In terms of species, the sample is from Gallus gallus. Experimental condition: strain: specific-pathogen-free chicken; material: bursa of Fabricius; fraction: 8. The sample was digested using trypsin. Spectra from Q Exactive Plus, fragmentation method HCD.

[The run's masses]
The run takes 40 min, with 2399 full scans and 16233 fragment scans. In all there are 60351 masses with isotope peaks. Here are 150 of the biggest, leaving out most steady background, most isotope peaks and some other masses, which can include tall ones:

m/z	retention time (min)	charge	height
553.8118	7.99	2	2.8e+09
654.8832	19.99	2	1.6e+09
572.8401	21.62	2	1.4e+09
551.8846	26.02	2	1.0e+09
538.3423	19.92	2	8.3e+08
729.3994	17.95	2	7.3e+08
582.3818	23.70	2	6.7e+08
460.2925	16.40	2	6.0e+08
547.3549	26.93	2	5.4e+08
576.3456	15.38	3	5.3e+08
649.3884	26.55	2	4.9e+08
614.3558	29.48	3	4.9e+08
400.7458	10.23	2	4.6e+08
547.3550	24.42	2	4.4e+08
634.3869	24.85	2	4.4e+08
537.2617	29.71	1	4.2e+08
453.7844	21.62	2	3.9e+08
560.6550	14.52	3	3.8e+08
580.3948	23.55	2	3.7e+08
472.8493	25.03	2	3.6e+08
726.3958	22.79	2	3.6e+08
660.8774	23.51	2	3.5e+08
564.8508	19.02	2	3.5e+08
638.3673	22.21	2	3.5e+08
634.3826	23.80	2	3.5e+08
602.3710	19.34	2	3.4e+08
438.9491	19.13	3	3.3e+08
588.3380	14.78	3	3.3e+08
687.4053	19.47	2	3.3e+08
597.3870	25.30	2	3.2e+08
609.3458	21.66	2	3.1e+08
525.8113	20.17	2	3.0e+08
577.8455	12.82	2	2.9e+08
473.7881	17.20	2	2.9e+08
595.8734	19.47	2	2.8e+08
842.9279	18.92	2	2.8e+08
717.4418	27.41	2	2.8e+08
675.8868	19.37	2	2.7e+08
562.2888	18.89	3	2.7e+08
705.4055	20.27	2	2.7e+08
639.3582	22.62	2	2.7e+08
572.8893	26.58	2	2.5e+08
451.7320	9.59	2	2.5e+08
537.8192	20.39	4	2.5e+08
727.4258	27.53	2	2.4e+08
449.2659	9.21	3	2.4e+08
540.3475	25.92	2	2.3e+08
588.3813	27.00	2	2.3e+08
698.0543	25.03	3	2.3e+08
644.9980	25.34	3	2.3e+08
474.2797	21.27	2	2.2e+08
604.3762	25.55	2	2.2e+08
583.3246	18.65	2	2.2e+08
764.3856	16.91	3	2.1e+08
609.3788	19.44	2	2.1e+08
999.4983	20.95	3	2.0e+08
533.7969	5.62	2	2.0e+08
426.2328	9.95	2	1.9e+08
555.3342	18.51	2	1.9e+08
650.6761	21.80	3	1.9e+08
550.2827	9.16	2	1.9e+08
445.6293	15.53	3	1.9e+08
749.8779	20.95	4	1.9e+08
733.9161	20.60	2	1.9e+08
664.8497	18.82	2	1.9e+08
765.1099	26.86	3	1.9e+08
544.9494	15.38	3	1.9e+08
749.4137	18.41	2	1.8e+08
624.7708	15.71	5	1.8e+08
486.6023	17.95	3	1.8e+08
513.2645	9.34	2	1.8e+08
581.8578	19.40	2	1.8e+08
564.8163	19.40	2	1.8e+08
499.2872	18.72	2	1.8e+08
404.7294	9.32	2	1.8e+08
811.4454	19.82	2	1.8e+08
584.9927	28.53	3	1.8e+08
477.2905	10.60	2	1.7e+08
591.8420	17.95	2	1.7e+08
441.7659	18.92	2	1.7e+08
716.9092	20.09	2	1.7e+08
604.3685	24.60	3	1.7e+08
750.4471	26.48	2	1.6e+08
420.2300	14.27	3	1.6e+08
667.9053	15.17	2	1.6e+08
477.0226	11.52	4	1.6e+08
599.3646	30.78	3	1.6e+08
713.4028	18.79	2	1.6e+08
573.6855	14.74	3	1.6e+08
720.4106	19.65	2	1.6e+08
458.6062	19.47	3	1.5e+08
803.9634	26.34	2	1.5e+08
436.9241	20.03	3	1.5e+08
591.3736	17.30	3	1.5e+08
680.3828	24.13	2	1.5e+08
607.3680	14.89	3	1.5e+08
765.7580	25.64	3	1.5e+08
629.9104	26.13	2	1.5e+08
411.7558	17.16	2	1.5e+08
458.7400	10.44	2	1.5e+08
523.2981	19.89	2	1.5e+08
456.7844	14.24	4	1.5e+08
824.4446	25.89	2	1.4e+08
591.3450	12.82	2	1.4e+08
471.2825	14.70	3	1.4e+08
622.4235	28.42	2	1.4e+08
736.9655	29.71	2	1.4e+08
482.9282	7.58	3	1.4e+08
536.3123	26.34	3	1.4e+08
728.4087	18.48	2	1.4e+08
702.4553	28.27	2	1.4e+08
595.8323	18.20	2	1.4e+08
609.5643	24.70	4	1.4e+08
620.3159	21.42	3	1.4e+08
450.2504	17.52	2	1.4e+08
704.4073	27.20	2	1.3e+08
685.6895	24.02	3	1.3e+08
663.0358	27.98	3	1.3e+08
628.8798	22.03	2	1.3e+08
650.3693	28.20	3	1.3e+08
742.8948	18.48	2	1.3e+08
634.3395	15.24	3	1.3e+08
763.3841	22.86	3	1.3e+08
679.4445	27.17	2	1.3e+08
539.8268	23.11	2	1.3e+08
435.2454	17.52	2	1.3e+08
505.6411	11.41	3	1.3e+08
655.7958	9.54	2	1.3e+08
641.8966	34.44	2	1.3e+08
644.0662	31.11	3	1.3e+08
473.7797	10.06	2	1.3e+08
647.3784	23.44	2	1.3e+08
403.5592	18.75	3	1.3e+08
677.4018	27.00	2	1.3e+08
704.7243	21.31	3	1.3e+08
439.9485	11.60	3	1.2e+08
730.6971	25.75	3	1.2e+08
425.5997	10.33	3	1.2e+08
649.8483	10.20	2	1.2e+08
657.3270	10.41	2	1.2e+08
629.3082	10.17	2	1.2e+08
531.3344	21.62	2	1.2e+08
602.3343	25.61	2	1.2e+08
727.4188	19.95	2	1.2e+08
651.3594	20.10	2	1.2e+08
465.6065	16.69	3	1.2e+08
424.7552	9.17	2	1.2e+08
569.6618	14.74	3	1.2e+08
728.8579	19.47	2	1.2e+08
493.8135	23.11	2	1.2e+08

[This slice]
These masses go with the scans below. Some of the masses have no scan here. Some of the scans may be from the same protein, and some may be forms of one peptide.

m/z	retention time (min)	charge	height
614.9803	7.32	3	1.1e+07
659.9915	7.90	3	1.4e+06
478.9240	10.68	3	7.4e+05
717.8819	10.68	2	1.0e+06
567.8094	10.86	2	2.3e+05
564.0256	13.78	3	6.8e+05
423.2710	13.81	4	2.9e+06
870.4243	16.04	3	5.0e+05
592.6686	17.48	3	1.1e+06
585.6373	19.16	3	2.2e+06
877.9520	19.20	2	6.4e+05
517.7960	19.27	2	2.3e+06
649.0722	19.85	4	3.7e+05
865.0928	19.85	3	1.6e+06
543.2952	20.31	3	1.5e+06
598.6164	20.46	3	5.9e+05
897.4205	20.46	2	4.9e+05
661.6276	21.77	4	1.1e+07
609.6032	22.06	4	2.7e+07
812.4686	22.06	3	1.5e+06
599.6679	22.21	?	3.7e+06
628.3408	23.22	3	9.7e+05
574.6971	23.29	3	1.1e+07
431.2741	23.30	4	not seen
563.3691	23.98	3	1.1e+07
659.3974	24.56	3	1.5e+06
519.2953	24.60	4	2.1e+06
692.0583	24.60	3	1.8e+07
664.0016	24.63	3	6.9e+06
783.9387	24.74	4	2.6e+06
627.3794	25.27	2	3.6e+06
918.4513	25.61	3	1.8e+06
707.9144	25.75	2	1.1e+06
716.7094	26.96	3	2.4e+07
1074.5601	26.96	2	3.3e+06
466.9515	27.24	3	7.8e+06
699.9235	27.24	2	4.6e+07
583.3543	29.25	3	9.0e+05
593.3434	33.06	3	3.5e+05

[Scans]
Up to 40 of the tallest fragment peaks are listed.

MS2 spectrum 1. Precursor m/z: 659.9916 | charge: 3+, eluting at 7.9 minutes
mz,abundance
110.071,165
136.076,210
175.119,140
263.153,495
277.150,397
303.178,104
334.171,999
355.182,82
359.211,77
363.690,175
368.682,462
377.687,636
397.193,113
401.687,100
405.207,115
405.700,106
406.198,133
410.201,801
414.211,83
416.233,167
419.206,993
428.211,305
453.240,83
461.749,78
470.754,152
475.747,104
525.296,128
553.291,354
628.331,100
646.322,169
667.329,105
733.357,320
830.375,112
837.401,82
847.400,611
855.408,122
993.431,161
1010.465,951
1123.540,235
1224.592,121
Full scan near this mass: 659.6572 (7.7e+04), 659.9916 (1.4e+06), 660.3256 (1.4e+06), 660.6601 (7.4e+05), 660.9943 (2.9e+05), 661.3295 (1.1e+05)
Peptide matches:
1. [+229.1629]-EGHNSTIYNSSQQQR	99%
Ions assigned: 110.07 (imm H), 136.08 (imm Y), 175.12 (y1), 277.15 (b3^2), 303.18 (y2), 334.17 (b4^2), 359.21 (b1), 368.68 (b5-18^2), 377.69 (b5^2), 414.21 (y3-17), 416.23 (b2), 419.21 (b6-18^2), 428.21 (b6^2), 475.75 (b7-18^2), 525.30 (a3), 553.29 (b3), 646.32 (y5), 667.33 (b4), 733.36 (y6), 830.38 (y7-17), 837.40 (b6-18), 847.40 (y7), 855.41 (b6), 993.43 (y8-17), 1010.47 (y8), 1123.54 (y9), 1224.59 (y10)

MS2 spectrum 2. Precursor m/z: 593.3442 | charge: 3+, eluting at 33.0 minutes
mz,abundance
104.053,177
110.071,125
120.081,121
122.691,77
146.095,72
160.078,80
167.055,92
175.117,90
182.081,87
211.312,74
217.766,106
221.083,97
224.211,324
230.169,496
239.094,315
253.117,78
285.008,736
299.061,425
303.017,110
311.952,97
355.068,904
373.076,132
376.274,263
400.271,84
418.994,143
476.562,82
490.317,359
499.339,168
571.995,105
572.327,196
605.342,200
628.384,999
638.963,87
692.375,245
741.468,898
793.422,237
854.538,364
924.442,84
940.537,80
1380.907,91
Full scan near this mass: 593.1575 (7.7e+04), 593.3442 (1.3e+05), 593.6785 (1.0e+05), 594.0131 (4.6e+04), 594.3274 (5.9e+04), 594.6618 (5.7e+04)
Peptide matches:
1. [+229.1629]-GIVELLMTSDNK[+229.1629]	99%
Ions assigned: 104.05 (imm M), 230.17 (cleaved tag), 376.27 (y1), 400.27 (b2), 490.32 (y2), 499.34 (b3), 605.34 (y3), 628.38 (b4), 692.38 (y4), 741.47 (b5), 793.42 (y5)

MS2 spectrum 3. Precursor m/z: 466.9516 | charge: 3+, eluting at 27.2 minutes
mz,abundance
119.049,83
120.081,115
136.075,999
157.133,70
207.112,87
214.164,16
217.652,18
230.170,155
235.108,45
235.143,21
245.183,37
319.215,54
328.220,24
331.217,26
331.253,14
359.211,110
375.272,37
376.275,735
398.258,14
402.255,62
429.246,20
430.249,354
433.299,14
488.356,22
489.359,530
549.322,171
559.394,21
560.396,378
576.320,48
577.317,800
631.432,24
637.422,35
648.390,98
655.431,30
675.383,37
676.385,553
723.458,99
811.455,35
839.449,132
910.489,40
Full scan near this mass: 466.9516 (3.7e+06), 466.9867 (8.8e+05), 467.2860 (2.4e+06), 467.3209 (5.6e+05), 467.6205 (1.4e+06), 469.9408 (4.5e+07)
Peptide matches:
1. [+229.1629]-EAFVYAIK[+229.1629]	99%
Ions assigned: 120.08 (imm F), 136.08 (imm Y), 207.11 (internal-YA-28), 230.17 (cleaved tag), 235.11 (internal-YA), 245.18 (y2^2), 331.22 (a1), 359.21 (b1), 376.28 (y1), 402.26 (a2), 430.25 (b2), 489.36 (y2), 549.32 (a3), 560.40 (y3), 577.32 (b3), 648.39 (a4), 676.39 (b4), 723.46 (y4), 811.46 (a5), 839.45 (b5), 910.49 (b6)

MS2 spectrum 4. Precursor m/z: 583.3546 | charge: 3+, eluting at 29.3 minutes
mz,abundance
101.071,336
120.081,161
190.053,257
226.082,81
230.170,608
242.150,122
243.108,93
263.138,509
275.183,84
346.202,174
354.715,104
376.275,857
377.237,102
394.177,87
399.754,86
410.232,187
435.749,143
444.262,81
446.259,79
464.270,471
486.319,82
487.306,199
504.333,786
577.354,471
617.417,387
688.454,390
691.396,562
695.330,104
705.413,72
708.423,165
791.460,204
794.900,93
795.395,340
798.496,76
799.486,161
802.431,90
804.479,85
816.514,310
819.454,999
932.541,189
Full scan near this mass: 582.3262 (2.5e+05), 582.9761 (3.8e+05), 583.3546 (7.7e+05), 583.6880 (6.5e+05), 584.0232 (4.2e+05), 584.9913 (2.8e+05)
Peptide matches:
1. [+229.1629]-FSLNQIQALQK[+229.1629]	99%
Ions assigned: 101.07 (imm Q), 120.08 (imm F), 230.17 (cleaved tag), 242.15 (internal-QI), 243.11 (internal-NQ), 376.28 (y1), 377.24 (b1), 446.26 (b2-18), 464.27 (b2), 486.32 (y2-18), 487.31 (y2-17), 504.33 (y2), 577.35 (b3), 617.42 (y3), 688.45 (y4), 691.40 (b4), 791.46 (a5), 799.49 (y5-17), 802.43 (b5-17), 816.51 (y5), 819.45 (b5), 932.54 (b6)

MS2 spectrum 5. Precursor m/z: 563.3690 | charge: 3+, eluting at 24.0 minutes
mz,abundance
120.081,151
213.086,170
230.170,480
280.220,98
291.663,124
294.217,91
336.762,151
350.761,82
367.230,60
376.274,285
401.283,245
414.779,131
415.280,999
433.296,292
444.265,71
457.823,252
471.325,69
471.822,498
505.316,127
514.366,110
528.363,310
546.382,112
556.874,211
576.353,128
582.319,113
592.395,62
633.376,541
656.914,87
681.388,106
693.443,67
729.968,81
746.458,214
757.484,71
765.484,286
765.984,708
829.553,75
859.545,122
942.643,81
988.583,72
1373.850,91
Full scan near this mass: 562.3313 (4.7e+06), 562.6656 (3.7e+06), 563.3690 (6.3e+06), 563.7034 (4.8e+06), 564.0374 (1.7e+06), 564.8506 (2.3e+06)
Peptide matches:
1. [+229.1629]-K[+229.1629]LELLGAEK[+229.1629]	99%
Ions assigned: 230.17 (cleaved tag), 294.22 (b1^2), 350.76 (b2^2), 376.27 (y1), 415.28 (b3^2), 471.82 (b4^2), 505.32 (y2), 528.36 (b5^2), 556.87 (b6^2), 576.35 (y3), 592.40 (b7^2), 633.38 (y4), 656.91 (b8^2), 746.46 (y5), 829.55 (b3), 859.55 (y6), 942.64 (b4), 988.58 (y7)

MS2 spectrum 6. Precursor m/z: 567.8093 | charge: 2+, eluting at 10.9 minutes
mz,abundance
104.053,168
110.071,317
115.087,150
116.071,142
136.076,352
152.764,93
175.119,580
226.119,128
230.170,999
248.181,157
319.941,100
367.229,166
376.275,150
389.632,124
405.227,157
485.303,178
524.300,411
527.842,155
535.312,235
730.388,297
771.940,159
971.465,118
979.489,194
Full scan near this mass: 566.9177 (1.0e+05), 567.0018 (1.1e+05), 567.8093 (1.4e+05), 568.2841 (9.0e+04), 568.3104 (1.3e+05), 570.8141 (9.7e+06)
Peptide matches: no reliable match

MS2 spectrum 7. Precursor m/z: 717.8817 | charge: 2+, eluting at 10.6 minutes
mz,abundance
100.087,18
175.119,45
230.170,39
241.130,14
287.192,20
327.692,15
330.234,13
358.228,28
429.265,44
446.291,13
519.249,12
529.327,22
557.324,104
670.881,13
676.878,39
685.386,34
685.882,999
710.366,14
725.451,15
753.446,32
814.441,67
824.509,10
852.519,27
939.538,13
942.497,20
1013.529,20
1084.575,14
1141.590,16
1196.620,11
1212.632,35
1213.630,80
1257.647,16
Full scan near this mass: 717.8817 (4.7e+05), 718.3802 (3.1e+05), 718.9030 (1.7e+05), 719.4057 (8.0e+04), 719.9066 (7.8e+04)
Peptide matches:
1. [+229.1629]-GAAQPVVSSSM[+15.9949]R	99%
Ions assigned: 175.12 (y1), 230.17 (cleaved tag), 287.19 (b1), 330.23 (a2), 358.23 (b2), 429.27 (b3), 519.25 (y5-64), 529.33 (a4), 557.32 (b4), 685.88 (precursor-64^2), 725.45 (a6), 753.45 (b6), 814.44 (y8-64), 852.52 (b7), 939.54 (b8), 942.50 (y9-64), 1084.58 (y11-64)

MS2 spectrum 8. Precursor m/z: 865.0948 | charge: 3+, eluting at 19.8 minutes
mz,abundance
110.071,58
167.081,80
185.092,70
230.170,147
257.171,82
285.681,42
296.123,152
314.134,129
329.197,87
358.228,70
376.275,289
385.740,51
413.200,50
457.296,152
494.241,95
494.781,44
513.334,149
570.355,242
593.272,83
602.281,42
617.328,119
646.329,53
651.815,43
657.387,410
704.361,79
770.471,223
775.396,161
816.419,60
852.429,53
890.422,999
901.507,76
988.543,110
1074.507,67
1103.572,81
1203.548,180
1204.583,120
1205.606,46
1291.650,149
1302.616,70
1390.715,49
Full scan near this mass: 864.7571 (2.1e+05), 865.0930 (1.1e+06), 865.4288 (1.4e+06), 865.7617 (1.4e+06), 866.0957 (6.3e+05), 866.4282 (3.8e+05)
Peptide matches:
1. [+229.1629]-GAVC[+57.0215]SADPSEVSTDSMLSGHK[+229.1629]	99%
Ions assigned: 110.07 (imm H), 167.08 (internal-PS-18), 185.09 (internal-PS), 230.17 (cleaved tag), 257.17 (y2^2), 285.68 (y3^2), 296.12 (internal-PSE-18), 314.13 (internal-PSE), 329.20 (y4^2), 358.23 (b2), 376.28 (y1), 385.74 (y5^2), 413.20 (internal-PSEV), 457.30 (b3), 513.33 (y2), 570.36 (y3), 617.33 (b4), 646.33 (y10^2), 657.39 (y4), 704.36 (b5), 770.47 (y5), 775.40 (b6), 852.43 (y14^2), 890.42 (b7), 901.51 (y6), 988.54 (y7), 1074.51 (b9), 1103.57 (y8), 1203.55 (b10), 1291.65 (y10), 1302.62 (b11), 1390.72 (y11)

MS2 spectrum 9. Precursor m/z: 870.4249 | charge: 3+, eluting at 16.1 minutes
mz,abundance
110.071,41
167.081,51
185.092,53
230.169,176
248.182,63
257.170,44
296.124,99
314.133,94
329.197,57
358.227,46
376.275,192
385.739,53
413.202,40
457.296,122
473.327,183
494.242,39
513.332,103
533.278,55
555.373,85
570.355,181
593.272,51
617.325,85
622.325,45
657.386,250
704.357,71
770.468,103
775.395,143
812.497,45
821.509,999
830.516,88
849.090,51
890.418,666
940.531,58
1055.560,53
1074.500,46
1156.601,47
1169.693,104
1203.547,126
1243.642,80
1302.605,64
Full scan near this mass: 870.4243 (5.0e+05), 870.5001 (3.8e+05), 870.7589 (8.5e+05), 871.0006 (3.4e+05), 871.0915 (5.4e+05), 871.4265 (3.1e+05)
Compared with scan 8, this peptide measures about 15.99 Da heavier. The peaks in common include that scan's y1, y2, y2^2, y3, y4, y4^2, y5 and y5^2.
Peptide matches:
1. [+229.1629]-GAVC[+57.0215]SADPSEVSTDSM[+15.9949]LSGHK[+229.1629]	99%
Ions assigned: 110.07 (imm H), 167.08 (internal-PS-18), 185.09 (internal-PS), 230.17 (cleaved tag), 257.17 (y2^2), 296.12 (internal-PSE-18), 314.13 (internal-PSE), 329.20 (y4^2), 358.23 (b2), 376.28 (y1), 385.74 (y5^2), 413.20 (internal-PSEV), 457.30 (b3), 513.33 (y2), 570.36 (y3), 617.33 (b4), 657.39 (y4), 704.36 (b5), 770.47 (y5), 775.40 (b6), 849.09 (precursor-64^3), 890.42 (b7), 1055.56 (y8-64), 1074.50 (b9), 1203.55 (b10), 1243.64 (y10-64), 1302.61 (b11)

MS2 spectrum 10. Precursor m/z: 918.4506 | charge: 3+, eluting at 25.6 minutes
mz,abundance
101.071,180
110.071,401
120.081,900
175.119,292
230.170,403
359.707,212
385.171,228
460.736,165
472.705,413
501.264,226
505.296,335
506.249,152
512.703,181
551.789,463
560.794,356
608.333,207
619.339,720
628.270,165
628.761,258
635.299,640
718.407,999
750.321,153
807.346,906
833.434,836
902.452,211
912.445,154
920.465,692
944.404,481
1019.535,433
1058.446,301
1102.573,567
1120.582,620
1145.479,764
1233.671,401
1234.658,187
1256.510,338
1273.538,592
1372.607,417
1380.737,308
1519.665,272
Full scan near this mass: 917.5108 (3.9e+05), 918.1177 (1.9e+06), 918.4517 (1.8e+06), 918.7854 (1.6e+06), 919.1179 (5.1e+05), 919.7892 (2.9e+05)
Peptide matches:
1. [+229.1629]-FQNVN[+0.9840]SVTLFVQSNHGDEETTR via the M+1 peak	90%
Ions assigned: 101.07 (imm Q), 110.07 (imm H), 120.08 (imm F), 175.12 (y1), 230.17 (cleaved tag), 472.71 (y8^2), 505.30 (b2), 619.34 (b3), 628.27 (y11-18^2), 628.76 (y11-17^2), 635.30 (y5), 718.41 (b4), 750.32 (y6), 807.35 (y7), 833.43 (b5), 902.45 (b6-18), 912.45 (precursor-17^3), 920.47 (b6), 944.40 (y8), 1019.54 (b7), 1058.45 (y9), 1102.57 (b8-18), 1120.58 (b8), 1145.48 (y10), 1233.67 (b9), 1256.51 (y11-17), 1273.54 (y11), 1372.61 (y12), 1380.74 (b10), 1519.67 (y13)

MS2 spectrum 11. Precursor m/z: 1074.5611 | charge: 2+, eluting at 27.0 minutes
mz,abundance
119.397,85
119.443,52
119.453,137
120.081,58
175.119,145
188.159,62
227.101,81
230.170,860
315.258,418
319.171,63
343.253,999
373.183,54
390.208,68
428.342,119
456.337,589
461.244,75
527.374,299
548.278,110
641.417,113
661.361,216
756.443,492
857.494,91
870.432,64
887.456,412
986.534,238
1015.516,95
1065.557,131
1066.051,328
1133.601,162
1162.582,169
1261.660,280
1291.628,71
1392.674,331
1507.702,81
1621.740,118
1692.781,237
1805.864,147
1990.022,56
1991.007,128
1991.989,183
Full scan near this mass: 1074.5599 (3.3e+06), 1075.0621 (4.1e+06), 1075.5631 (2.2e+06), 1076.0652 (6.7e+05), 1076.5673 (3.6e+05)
Peptide matches:
1. [+229.1629]-LIANDTEFQPELSAAGSR	99%
Ions assigned: 120.08 (imm F), 175.12 (y1), 227.10 (internal-PE), 230.17 (cleaved tag), 315.26 (a1), 319.17 (y3), 343.25 (b1), 373.18 (y4-17), 390.21 (y4), 428.34 (a2), 456.34 (b2), 461.24 (y5), 527.37 (b3), 548.28 (y6), 641.42 (b4), 661.36 (y7), 756.44 (b5), 857.49 (b6), 870.43 (y9-17), 887.46 (y9), 986.53 (b7), 1015.52 (y10), 1065.56 (precursor-18^2), 1066.05 (precursor-17^2), 1133.60 (b8), 1162.58 (y11), 1261.66 (b9), 1291.63 (y12), 1392.67 (y13), 1507.70 (y14), 1621.74 (y15), 1692.78 (y16), 1805.86 (y17)

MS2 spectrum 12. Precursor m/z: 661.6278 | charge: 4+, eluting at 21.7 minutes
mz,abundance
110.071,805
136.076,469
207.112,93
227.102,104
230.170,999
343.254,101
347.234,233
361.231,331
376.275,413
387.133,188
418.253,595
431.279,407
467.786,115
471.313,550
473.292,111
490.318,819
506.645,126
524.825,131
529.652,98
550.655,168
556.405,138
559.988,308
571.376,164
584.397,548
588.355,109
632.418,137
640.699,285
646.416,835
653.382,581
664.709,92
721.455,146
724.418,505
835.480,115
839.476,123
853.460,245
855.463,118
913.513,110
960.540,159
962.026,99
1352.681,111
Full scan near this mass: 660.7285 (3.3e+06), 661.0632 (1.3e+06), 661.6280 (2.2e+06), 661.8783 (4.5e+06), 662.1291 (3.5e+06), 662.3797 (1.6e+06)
Peptide matches:
1. [+229.1629]-LQIHNVK[+229.1629]PEC[+57.0215]LEAYNK[+229.1629]	99%
Ions assigned: 110.07 (imm H), 136.08 (imm Y), 227.10 (internal-PE), 230.17 (cleaved tag), 343.25 (b1), 361.23 (b4^2), 376.28 (y1), 387.13 (internal-PEC[+57.0215]), 418.25 (b5^2), 431.28 (b7^3), 467.79 (b6^2), 471.31 (b2), 473.29 (y2-17), 490.32 (y2), 506.65 (b9^3), 556.41 (a3), 559.99 (b10^3), 571.38 (internal-NVK[+229.1629]), 584.40 (b3), 640.70 (b12^3), 646.42 (b7^2), 653.38 (y3), 721.46 (b4), 724.42 (y4), 839.48 (b10^2), 853.46 (y5), 855.46 (y10^2), 960.54 (b12^2), 962.03 (y12^2), 1352.68 (y9)

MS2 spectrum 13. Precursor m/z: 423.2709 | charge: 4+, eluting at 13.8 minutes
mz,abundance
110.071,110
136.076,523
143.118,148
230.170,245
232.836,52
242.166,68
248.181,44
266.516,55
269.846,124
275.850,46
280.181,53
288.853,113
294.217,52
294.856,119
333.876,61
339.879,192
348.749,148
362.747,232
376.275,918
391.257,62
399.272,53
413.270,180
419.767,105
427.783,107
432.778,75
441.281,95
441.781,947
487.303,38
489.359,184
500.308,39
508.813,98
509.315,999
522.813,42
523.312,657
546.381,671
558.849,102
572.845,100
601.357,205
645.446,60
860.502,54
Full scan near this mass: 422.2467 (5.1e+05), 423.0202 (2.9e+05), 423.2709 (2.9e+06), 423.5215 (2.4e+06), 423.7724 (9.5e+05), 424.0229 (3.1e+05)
Peptide matches:
1. [+229.1629]-K[+229.1629]HTGYVGLK[+229.1629]	99%
Ions assigned: 110.07 (imm H), 136.08 (imm Y), 230.17 (cleaved tag), 242.17 (b2^3), 275.85 (b3^3), 294.22 (b1^2), 294.86 (b4^3), 362.75 (b2^2), 376.28 (y1), 413.27 (b3^2), 432.78 (b4-18^2), 441.78 (b4^2), 489.36 (y2), 523.31 (b5^2), 546.38 (y3), 572.85 (b6^2), 601.36 (b7^2), 645.45 (y4)

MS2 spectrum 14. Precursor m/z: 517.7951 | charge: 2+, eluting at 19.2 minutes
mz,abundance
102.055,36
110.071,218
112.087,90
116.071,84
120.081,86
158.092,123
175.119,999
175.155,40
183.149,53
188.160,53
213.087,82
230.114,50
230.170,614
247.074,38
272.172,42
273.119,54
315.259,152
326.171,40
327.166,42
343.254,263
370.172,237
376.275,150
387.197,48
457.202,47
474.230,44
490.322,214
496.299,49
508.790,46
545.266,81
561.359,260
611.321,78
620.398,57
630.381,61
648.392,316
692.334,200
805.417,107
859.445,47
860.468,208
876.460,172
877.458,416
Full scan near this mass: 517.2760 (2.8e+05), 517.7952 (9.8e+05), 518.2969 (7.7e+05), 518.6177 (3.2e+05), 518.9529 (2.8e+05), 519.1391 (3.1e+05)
Peptide matches:
1. [+229.1629]-LFASPDR	98%
Ions assigned: 112.09 (imm R-17), 120.08 (imm F), 158.09 (y1-17), 175.12 (y1), 213.09 (internal-PD), 230.17 (cleaved tag), 273.12 (y2-17), 315.26 (a1), 343.25 (b1), 370.17 (y3-17), 387.20 (y3), 457.20 (y4-17), 474.23 (y4), 490.32 (b2), 508.79 (precursor-18^2), 545.27 (y5), 561.36 (b3), 620.40 (a4), 630.38 (b4-18), 648.39 (b4), 692.33 (y6), 860.47 (b6)

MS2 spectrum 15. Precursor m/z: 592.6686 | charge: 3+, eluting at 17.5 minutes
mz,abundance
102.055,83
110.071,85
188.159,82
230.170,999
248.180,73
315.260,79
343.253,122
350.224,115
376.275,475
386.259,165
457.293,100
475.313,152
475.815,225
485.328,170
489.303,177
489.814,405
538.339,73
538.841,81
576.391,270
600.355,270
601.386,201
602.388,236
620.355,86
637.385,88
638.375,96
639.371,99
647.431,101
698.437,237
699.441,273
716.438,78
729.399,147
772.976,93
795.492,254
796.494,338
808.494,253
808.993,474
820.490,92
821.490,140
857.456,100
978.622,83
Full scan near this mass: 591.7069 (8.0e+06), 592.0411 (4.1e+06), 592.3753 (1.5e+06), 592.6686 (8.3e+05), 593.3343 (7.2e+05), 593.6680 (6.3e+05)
Peptide matches:
1. [+229.1629]-GVVDEQANSASLK[+229.1629]	99%
Ions assigned: 102.06 (imm E), 230.17 (cleaved tag), 376.28 (y1), 386.26 (b2), 485.33 (b3), 576.39 (y3), 600.36 (b4), 647.43 (y4), 729.40 (b5), 857.46 (b6)

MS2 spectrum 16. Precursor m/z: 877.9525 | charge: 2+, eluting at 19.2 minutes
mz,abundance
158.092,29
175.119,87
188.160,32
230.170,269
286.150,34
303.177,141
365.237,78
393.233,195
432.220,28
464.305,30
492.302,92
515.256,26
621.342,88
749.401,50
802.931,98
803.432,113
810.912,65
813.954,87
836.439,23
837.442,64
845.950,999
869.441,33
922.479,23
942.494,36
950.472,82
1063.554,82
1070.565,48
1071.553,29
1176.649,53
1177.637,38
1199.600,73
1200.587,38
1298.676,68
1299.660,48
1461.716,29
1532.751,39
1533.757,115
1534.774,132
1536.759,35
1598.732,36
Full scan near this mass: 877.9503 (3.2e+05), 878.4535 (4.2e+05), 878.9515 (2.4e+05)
Peptide matches:
1. [+229.1629]-YVEQSNLLM[+15.9949]EQR	99%
Ions assigned: 158.09 (y1-17), 175.12 (y1), 230.17 (cleaved tag), 286.15 (y2-17), 303.18 (y2), 365.24 (a1), 393.23 (b1), 432.22 (y3), 464.31 (a2), 492.30 (b2), 515.26 (y4-64), 621.34 (b3), 749.40 (b4), 836.44 (b5), 845.95 (precursor-64^2), 869.44 (precursor-17^2), 922.48 (a6), 942.49 (y8-64), 950.47 (b6), 1063.55 (b7), 1176.65 (b8), 1199.60 (y10-64)

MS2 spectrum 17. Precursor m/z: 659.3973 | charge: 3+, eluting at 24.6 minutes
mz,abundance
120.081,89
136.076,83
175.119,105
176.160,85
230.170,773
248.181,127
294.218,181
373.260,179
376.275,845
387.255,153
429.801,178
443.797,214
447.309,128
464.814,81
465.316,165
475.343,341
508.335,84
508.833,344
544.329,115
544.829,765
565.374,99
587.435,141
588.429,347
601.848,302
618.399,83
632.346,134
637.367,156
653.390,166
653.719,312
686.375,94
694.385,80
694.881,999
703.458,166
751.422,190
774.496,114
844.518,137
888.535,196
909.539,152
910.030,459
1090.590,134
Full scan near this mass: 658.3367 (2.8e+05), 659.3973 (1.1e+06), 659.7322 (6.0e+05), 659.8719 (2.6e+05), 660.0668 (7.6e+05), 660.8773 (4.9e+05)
Peptide matches:
1. [+229.1629]-K[+229.1629]WLSDNADLVK[+229.1629]	99%
Ions assigned: 230.17 (cleaved tag), 294.22 (b1^2), 376.28 (y1), 387.26 (b2^2), 443.80 (b3^2), 475.34 (y2), 544.83 (b5^2), 588.43 (y3), 601.85 (b6^2), 637.37 (b7^2), 653.39 (precursor-18^3), 653.72 (precursor-17^3), 686.38 (b8-17^2), 694.88 (b8^2), 703.46 (y4), 751.42 (b9^2), 774.50 (y5), 888.54 (y6), 1090.59 (y8)

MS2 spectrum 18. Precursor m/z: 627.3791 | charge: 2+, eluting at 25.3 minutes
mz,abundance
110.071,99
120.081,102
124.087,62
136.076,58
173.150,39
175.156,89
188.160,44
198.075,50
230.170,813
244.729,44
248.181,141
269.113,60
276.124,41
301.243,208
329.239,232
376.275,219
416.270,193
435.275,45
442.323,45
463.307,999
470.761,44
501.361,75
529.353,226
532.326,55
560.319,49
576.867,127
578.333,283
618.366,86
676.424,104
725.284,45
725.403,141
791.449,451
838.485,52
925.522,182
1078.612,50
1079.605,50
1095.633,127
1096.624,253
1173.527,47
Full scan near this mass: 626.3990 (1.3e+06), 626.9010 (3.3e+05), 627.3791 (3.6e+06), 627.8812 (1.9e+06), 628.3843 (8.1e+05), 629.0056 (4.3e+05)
Peptide matches:
1. [+229.1629]-VSLFN[+0.9840]SK[+229.1629]	99%
Ions assigned: 120.08 (imm F), 230.17 (cleaved tag), 301.24 (a1), 329.24 (b1), 376.28 (y1), 416.27 (b2), 463.31 (y2), 501.36 (a3), 529.35 (b3), 560.32 (y3-18), 578.33 (y3), 618.37 (precursor-18^2), 676.42 (b4), 725.40 (y4), 791.45 (b5), 838.49 (y5), 925.52 (y6)

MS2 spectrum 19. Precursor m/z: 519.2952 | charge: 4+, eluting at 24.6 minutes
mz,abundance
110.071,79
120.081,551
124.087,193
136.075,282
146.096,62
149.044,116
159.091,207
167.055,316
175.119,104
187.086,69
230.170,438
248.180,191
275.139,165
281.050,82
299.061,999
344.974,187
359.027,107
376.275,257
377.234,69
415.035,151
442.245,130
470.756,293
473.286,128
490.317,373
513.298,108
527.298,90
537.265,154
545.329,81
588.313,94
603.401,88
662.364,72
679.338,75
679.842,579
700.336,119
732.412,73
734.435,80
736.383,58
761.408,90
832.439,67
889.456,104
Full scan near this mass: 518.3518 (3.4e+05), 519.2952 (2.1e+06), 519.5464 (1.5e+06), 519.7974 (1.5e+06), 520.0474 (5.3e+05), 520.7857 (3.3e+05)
Peptide matches:
1. [+229.1629]-FC[+57.0215]YADK[+229.1629]DLINK[+229.1629]	99%
Ions assigned: 120.08 (imm F), 136.08 (imm Y), 230.17 (cleaved tag), 376.28 (y1), 377.23 (b1), 473.29 (y2-17), 490.32 (y2), 513.30 (y9^3), 537.27 (b2), 588.31 (internal-DK[+229.1629]D), 603.40 (y3), 679.84 (b7^2), 700.34 (b3), 736.38 (b8^2)

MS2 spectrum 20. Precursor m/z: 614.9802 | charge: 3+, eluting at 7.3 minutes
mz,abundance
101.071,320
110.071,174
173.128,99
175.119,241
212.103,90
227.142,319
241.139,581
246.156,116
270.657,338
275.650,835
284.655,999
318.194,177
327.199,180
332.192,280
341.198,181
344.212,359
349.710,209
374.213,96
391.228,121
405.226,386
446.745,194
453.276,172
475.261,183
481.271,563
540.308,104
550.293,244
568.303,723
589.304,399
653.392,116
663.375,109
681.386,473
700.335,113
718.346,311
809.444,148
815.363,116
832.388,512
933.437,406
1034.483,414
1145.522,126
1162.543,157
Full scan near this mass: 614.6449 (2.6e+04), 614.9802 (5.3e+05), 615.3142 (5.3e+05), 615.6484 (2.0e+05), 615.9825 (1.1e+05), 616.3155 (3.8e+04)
Peptide matches:
1. [+229.1629]-NHSLQTTNENTQAR	99%
Ions assigned: 101.07 (imm Q), 110.07 (imm H), 175.12 (y1), 241.14 (b2^2), 246.16 (y2), 275.65 (b3-18^2), 284.66 (b3^2), 332.19 (b4-18^2), 341.20 (b4^2), 344.21 (b1), 374.21 (y3), 405.23 (b5^2), 446.75 (b6-18^2), 453.28 (a2), 475.26 (y4), 481.27 (b2), 540.31 (a3), 550.29 (b3-18), 568.30 (b3), 589.30 (y5), 653.39 (a4), 663.38 (b4-18), 681.39 (b4), 700.34 (y6-18), 718.35 (y6), 809.44 (b5), 815.36 (y7-17), 832.39 (y7), 933.44 (y8), 1034.48 (y9), 1145.52 (y10-17), 1162.54 (y10)

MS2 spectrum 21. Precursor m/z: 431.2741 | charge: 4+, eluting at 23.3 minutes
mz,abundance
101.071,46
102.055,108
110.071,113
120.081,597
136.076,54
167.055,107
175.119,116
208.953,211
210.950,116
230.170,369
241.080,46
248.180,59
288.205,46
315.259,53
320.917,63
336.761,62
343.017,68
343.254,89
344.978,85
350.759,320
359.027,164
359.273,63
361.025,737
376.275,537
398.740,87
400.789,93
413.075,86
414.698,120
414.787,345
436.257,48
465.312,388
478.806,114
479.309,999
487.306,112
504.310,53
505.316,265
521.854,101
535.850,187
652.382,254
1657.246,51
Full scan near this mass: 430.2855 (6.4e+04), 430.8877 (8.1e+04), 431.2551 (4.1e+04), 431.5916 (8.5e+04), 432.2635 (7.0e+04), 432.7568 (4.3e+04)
Peptide matches:
1. [+229.1629]-LK[+229.1629]QEIFEK[+229.1629]	99%
Ions assigned: 101.07 (imm Q), 102.06 (imm E), 120.08 (imm F), 230.17 (cleaved tag), 315.26 (a1), 343.25 (b1), 350.76 (b2^2), 376.28 (y1), 414.79 (b3^2), 479.31 (b4^2), 487.31 (y2-18), 505.32 (y2), 535.85 (b5^2), 652.38 (y3)

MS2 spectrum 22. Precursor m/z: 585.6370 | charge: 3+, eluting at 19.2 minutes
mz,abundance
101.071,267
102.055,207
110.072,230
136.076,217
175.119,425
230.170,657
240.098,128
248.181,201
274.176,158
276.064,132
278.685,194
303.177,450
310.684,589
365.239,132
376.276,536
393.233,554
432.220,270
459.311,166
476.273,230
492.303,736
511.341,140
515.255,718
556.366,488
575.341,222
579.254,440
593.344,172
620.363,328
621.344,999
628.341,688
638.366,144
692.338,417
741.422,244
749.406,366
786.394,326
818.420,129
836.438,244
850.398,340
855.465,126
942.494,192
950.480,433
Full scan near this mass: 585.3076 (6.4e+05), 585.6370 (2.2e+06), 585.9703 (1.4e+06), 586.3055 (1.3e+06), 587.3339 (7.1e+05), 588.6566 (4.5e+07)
The same neutral mass as scan 16, in a different charge state and at about the same time. The peaks in common include that scan's b2, b3, b4, b5, b6, y1, y2 and y3.
Peptide matches:
1. [+229.1629]-YVEQSNLLM[+15.9949]EQR	99%
Ions assigned: 101.07 (imm Q), 102.06 (imm E), 136.08 (imm Y), 175.12 (y1), 230.17 (cleaved tag), 303.18 (y2), 365.24 (a1), 393.23 (b1), 432.22 (y3), 492.30 (b2), 515.26 (y4-64), 579.25 (y4), 593.34 (a3), 621.34 (b3), 628.34 (y5-64), 692.34 (y5), 741.42 (y6-64), 749.41 (b4), 818.42 (b5-18), 836.44 (b5), 855.47 (y7-64), 942.49 (y8-64), 950.48 (b6)

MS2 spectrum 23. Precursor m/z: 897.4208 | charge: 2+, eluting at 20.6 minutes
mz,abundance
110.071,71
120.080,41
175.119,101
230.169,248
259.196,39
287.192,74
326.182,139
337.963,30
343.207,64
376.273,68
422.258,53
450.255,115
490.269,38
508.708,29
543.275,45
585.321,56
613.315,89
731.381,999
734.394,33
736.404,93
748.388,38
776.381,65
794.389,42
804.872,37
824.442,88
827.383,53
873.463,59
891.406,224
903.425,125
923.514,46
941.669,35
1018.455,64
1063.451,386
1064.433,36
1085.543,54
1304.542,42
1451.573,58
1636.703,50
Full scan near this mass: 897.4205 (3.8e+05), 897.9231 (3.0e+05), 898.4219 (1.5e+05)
Peptide matches:
1. [+229.1629]-GYYYN[+0.9840]GDPSGFPAR	99%
Ions assigned: 120.08 (imm F), 175.12 (y1), 230.17 (cleaved tag), 259.20 (a1), 287.19 (b1), 326.18 (y3-17), 343.21 (y3), 422.26 (a2), 450.26 (b2), 490.27 (y4), 585.32 (a3), 613.32 (b3), 731.38 (y7), 748.39 (a4), 776.38 (b4), 891.41 (b5), 903.43 (y9), 1018.46 (y10), 1063.45 (b7)

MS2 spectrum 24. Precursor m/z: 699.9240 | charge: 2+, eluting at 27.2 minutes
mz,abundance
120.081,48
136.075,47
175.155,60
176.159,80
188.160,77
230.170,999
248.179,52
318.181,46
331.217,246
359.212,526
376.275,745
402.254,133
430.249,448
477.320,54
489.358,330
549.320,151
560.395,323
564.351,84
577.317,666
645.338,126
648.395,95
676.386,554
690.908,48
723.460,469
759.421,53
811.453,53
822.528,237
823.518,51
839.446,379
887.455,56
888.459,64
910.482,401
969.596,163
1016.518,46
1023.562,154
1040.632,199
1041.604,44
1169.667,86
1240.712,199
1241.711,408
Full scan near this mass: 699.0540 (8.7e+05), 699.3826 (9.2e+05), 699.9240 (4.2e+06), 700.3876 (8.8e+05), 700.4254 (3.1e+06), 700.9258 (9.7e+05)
The same neutral mass as scan 3, in a different charge state and at about the same time. Shared peaks include scan 3's b3, b4, b5, b6, y1, y2, y3 and y4.
Peptide matches:
1. [+229.1629]-EAFVYAIK[+229.1629]	99%
Ions assigned: 120.08 (imm F), 136.08 (imm Y), 230.17 (cleaved tag), 318.18 (internal-AFV), 331.22 (a1), 359.21 (b1), 376.28 (y1), 402.25 (a2), 430.25 (b2), 489.36 (y2), 549.32 (a3), 560.40 (y3), 577.32 (b3), 648.40 (a4), 676.39 (b4), 723.46 (y4), 811.45 (a5), 822.53 (y5), 839.45 (b5), 910.48 (b6), 969.60 (y6), 1023.56 (b7), 1040.63 (y7)

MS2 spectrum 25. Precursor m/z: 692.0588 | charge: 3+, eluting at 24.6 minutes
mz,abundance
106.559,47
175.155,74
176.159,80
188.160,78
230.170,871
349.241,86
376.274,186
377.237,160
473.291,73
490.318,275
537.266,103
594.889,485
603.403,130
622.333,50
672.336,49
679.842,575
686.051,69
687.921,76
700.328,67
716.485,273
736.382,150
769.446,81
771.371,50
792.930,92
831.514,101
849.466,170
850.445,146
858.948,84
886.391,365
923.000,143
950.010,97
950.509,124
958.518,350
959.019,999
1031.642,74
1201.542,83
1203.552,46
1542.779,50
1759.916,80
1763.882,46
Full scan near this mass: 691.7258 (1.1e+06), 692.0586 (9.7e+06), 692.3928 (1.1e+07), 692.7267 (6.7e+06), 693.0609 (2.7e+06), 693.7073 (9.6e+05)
Same neutral mass as scan 19, at another charge and at about the same time. The peaks in common include scan 19's b1, b2, b3, b7^2, b8^2, y1, y2 and y3.
Peptide matches:
1. [+229.1629]-FC[+57.0215]YADK[+229.1629]DLINK[+229.1629]	99%
Ions assigned: 230.17 (cleaved tag), 349.24 (a1), 376.27 (y1), 377.24 (b1), 473.29 (y2-17), 490.32 (y2), 537.27 (b2), 594.89 (y6^2), 603.40 (y3), 622.33 (b6^2), 672.34 (a3), 679.84 (b7^2), 686.05 (precursor-18^3), 687.92 (y8^2), 700.33 (b3), 716.49 (y4), 736.38 (b8^2), 769.45 (y9^2), 771.37 (b4), 792.93 (b9^2), 831.51 (y5), 849.47 (y10^2), 886.39 (b5)

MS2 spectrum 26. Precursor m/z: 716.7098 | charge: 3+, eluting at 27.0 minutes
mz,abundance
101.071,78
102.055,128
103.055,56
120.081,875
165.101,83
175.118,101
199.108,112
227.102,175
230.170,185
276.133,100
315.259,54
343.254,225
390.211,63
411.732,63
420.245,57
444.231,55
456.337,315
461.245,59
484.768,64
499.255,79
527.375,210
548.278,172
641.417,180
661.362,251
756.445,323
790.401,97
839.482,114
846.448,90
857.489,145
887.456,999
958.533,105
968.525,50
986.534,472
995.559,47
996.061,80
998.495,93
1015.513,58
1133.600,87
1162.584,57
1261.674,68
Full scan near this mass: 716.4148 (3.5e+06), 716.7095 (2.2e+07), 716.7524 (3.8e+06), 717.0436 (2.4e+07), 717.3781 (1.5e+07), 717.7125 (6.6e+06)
The same neutral mass as scan 11, at another charge and at about the same time. Shared peaks include scan 11's y1, y4, y5, y6, y7, y9, y10 and y11.
Peptide matches:
1. [+229.1629]-LIANDTEFQPELSAAGSR	99%
Ions assigned: 101.07 (imm Q), 102.06 (imm E), 120.08 (imm F), 175.12 (y1), 199.11 (internal-PE-28), 227.10 (internal-PE), 230.17 (cleaved tag), 276.13 (internal-FQ), 315.26 (a1), 343.25 (b1), 390.21 (y4), 444.23 (y9^2), 456.34 (b2), 461.25 (y5), 499.26 (y10-18^2), 527.38 (b3), 548.28 (y6), 641.42 (b4), 661.36 (y7), 756.45 (b5), 790.40 (y8), 839.48 (b6-18), 857.49 (b6), 887.46 (y9), 958.53 (a7), 968.53 (b7-18), 986.53 (b7), 998.50 (y10-17), 1015.51 (y10), 1133.60 (b8), 1162.58 (y11)

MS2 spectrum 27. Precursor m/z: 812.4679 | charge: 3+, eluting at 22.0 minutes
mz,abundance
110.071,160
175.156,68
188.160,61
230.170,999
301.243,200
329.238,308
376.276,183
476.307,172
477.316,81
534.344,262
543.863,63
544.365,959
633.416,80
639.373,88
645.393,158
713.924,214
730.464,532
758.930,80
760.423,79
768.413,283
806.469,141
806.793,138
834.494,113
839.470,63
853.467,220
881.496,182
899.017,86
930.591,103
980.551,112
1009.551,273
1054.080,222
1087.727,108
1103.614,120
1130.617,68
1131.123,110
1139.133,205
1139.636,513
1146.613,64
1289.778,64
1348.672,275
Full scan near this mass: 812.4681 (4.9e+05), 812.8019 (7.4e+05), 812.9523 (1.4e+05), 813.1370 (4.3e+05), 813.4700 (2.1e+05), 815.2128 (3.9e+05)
Peptide matches:
1. [+229.1629]-VFYELQHSDK[+229.1629]PVGTK[+229.1629]	99%
Ions assigned: 110.07 (imm H), 230.17 (cleaved tag), 301.24 (a1), 329.24 (b1), 376.28 (y1), 476.31 (b2), 534.34 (y3), 544.37 (y6^2), 633.42 (y4), 639.37 (b3), 645.39 (y8^2), 713.92 (y9^2), 730.46 (y5), 768.41 (b4), 806.47 (precursor-18^3), 806.79 (precursor-17^3), 834.49 (y11^2), 853.47 (b10^2), 881.50 (b5), 899.02 (y12^2), 980.55 (y13^2), 1009.55 (b6), 1054.08 (y14^2), 1087.73 (y6), 1146.61 (b7), 1289.78 (y8), 1348.67 (b9)

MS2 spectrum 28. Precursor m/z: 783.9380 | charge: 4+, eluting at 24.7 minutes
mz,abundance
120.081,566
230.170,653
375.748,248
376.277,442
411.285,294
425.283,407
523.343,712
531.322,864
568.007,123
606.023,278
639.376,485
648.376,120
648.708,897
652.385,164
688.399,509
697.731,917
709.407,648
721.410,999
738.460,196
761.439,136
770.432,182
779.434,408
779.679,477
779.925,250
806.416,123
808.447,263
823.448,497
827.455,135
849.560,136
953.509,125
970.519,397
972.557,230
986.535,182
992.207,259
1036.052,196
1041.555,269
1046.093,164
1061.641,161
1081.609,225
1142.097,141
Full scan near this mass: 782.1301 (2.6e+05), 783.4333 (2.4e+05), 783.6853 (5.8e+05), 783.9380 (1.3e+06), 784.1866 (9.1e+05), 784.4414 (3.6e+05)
Peptide matches:
1. [+229.1629]-YK[+229.1629]VPDGK[+229.1629]PENQFAFNGEFK[+229.1629] via the M+1 peak	99%
Ions assigned: 120.08 (imm F), 230.17 (cleaved tag), 375.75 (b2^2), 376.28 (y1), 425.28 (b3^2), 523.34 (y2), 531.32 (b5^2), 568.01 (b9^3), 606.02 (b10^3), 648.71 (b11^3), 652.39 (y3), 697.73 (b12^3), 709.41 (y4), 721.41 (b13^3), 738.46 (b7^2), 770.43 (b14^3), 779.43 (precursor-17^4), 779.68 (precursor-17^4 13C), 779.93 (precursor-17^4 13C2), 806.42 (y5-17), 808.45 (b15^3), 823.45 (y5), 827.46 (b16^3), 849.56 (b3), 970.52 (y6), 972.56 (b11^2), 1036.05 (y14^2), 1041.56 (y7), 1046.09 (b12^2), 1061.64 (b5), 1081.61 (b13^2), 1142.10 (y16^2)

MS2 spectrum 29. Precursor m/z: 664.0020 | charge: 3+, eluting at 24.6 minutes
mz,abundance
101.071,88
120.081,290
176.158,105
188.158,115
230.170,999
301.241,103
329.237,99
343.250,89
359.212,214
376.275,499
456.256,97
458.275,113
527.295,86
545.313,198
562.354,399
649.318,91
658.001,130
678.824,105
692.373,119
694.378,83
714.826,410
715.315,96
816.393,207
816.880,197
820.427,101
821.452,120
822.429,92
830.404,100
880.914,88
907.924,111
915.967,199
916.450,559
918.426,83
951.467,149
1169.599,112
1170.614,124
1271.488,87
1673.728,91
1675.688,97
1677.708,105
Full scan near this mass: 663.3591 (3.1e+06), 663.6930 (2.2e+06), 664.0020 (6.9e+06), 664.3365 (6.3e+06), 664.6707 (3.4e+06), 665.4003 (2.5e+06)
Peptide matches: no peptide assigned

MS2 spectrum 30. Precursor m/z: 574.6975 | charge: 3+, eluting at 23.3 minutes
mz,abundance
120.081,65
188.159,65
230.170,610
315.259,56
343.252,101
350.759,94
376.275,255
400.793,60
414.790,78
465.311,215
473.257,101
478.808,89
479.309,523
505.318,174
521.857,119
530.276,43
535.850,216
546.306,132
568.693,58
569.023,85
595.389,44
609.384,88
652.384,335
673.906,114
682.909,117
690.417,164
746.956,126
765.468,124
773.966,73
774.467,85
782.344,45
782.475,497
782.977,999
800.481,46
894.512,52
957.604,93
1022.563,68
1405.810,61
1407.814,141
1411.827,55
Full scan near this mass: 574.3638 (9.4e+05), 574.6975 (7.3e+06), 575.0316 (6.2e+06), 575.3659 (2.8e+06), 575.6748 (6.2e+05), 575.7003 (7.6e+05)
Same neutral mass as scan 21, in a different charge state and at about the same time. Shared peaks include scan 21's b1, b2^2, b3^2, b4^2, b5^2, y1, y2 and y3.
Peptide matches:
1. [+229.1629]-LK[+229.1629]QEIFEK[+229.1629]	99%
Ions assigned: 120.08 (imm F), 230.17 (cleaved tag), 315.26 (a1), 343.25 (b1), 350.76 (b2^2), 376.28 (y1), 414.79 (b3^2), 479.31 (b4^2), 505.32 (y2), 535.85 (b5^2), 568.69 (precursor-18^3), 569.02 (precursor-17^3), 609.38 (b6^2), 652.38 (y3), 673.91 (b7^2), 690.42 (y7^2), 765.47 (y4), 894.51 (y5), 957.60 (b4), 1022.56 (y6)

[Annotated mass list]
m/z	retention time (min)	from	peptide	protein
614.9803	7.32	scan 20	[+229.1629]-NHSLQTTNENTQAR	FKBP15
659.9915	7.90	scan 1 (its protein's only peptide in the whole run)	[+229.1629]-EGHNSTIYNSSQQQR	PBDC1 (rests on one peptide)
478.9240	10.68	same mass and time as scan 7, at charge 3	[+229.1629]-GAAQPVVSSSM[+15.9949]R	FKBP15
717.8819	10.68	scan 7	[+229.1629]-GAAQPVVSSSM[+15.9949]R	FKBP15
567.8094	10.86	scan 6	unknown	-
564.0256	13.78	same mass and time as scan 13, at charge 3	[+229.1629]-K[+229.1629]HTGYVGLK[+229.1629]	USP7
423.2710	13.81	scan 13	[+229.1629]-K[+229.1629]HTGYVGLK[+229.1629]	USP7
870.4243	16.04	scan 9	[+229.1629]-GAVC[+57.0215]SADPSEVSTDSM[+15.9949]LSGHK[+229.1629]	FKBP15
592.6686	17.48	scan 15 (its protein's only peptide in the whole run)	[+229.1629]-GVVDEQANSASLK[+229.1629]	PPP1R21 (rests on one peptide)
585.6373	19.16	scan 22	[+229.1629]-YVEQSNLLM[+15.9949]EQR	FKBP15
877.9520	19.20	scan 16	[+229.1629]-YVEQSNLLM[+15.9949]EQR	FKBP15
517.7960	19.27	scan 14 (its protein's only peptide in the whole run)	[+229.1629]-LFASPDR	SCYL1 (rests on one peptide)
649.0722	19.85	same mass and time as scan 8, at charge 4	[+229.1629]-GAVC[+57.0215]SADPSEVSTDSMLSGHK[+229.1629]	FKBP15
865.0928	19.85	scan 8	[+229.1629]-GAVC[+57.0215]SADPSEVSTDSMLSGHK[+229.1629]	FKBP15
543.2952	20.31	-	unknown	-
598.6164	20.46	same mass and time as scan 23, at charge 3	[+229.1629]-GYYYN[+0.9840]GDPSGFPAR	ATG7
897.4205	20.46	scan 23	[+229.1629]-GYYYN[+0.9840]GDPSGFPAR	ATG7
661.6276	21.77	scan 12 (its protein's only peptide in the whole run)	[+229.1629]-LQIHNVK[+229.1629]PEC[+57.0215]LEAYNK[+229.1629]	NIPSNAP2 (rests on one peptide)
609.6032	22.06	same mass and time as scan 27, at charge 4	[+229.1629]-VFYELQHSDK[+229.1629]PVGTK[+229.1629]	USP7
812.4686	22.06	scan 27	[+229.1629]-VFYELQHSDK[+229.1629]PVGTK[+229.1629]	USP7
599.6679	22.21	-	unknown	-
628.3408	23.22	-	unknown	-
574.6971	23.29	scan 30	[+229.1629]-LK[+229.1629]QEIFEK[+229.1629]	FKBP15
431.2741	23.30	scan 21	[+229.1629]-LK[+229.1629]QEIFEK[+229.1629]	FKBP15
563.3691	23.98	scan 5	[+229.1629]-K[+229.1629]LELLGAEK[+229.1629]	MED20
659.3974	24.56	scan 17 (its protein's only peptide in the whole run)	[+229.1629]-K[+229.1629]WLSDNADLVK[+229.1629]	APOC3 (rests on one peptide)
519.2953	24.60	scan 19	[+229.1629]-FC[+57.0215]YADK[+229.1629]DLINK[+229.1629]	ALDH4A1
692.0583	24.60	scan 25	[+229.1629]-FC[+57.0215]YADK[+229.1629]DLINK[+229.1629]	ALDH4A1
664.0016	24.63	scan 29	unknown	-
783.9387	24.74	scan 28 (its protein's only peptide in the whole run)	[+229.1629]-YK[+229.1629]VPDGK[+229.1629]PENQFAFNGEFK[+229.1629] via the M+1 peak	PPA1 (rests on one peptide)
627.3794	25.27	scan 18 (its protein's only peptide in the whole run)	[+229.1629]-VSLFN[+0.9840]SK[+229.1629]	PYCR1 (rests on one peptide)
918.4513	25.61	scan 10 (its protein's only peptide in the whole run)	[+229.1629]-FQNVN[+0.9840]SVTLFVQSNHGDEETTR via the M+1 peak	TXNL1 (rests on one peptide)
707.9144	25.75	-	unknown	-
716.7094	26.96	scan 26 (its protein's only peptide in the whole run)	[+229.1629]-LIANDTEFQPELSAAGSR	TXNL1 (rests on one peptide)
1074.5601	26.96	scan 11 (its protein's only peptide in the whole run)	[+229.1629]-LIANDTEFQPELSAAGSR	TXNL1 (rests on one peptide)
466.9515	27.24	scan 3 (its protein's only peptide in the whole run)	[+229.1629]-EAFVYAIK[+229.1629]	TM9SF3 (rests on one peptide)
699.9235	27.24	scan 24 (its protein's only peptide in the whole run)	[+229.1629]-EAFVYAIK[+229.1629]	TM9SF3 (rests on one peptide)
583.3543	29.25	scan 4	[+229.1629]-FSLNQIQALQK[+229.1629]	ATG7
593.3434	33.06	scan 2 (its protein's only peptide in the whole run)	[+229.1629]-GIVELLMTSDNK[+229.1629]	GLB1L2 (rests on one peptide)

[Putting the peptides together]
- Scans 4 and 23: 2 peptides of Ubiquitin-like modifier-activating enzyme ATG7 (ATG7, Q5ZKY2). These scans cover residues 55-68 and 178-188 of its 709 residues.
- Scans 7, 8, 9, 16, 20, 21, 22 and 30: 5 peptides of peptidylprolyl isomerase (FKBP15, A0A8V1AII9). These scans cover residues 399-410, 570-577, 598-623 and 991-1011 of its 1251 residues.
- Scans 10, 11 and 26: 2 peptides of Thioredoxin-like protein 1 (TXNL1, A0A8V0Y035). These scans cover residues 6-23 and 238-259 of its 300 residues.
- Scans 13 and 27: 2 peptides of Ubiquitin carboxyl-terminal hydrolase 7 (USP7, Q6U7I1). These scans cover residues 209-217 and 263-277 of its 1101 residues.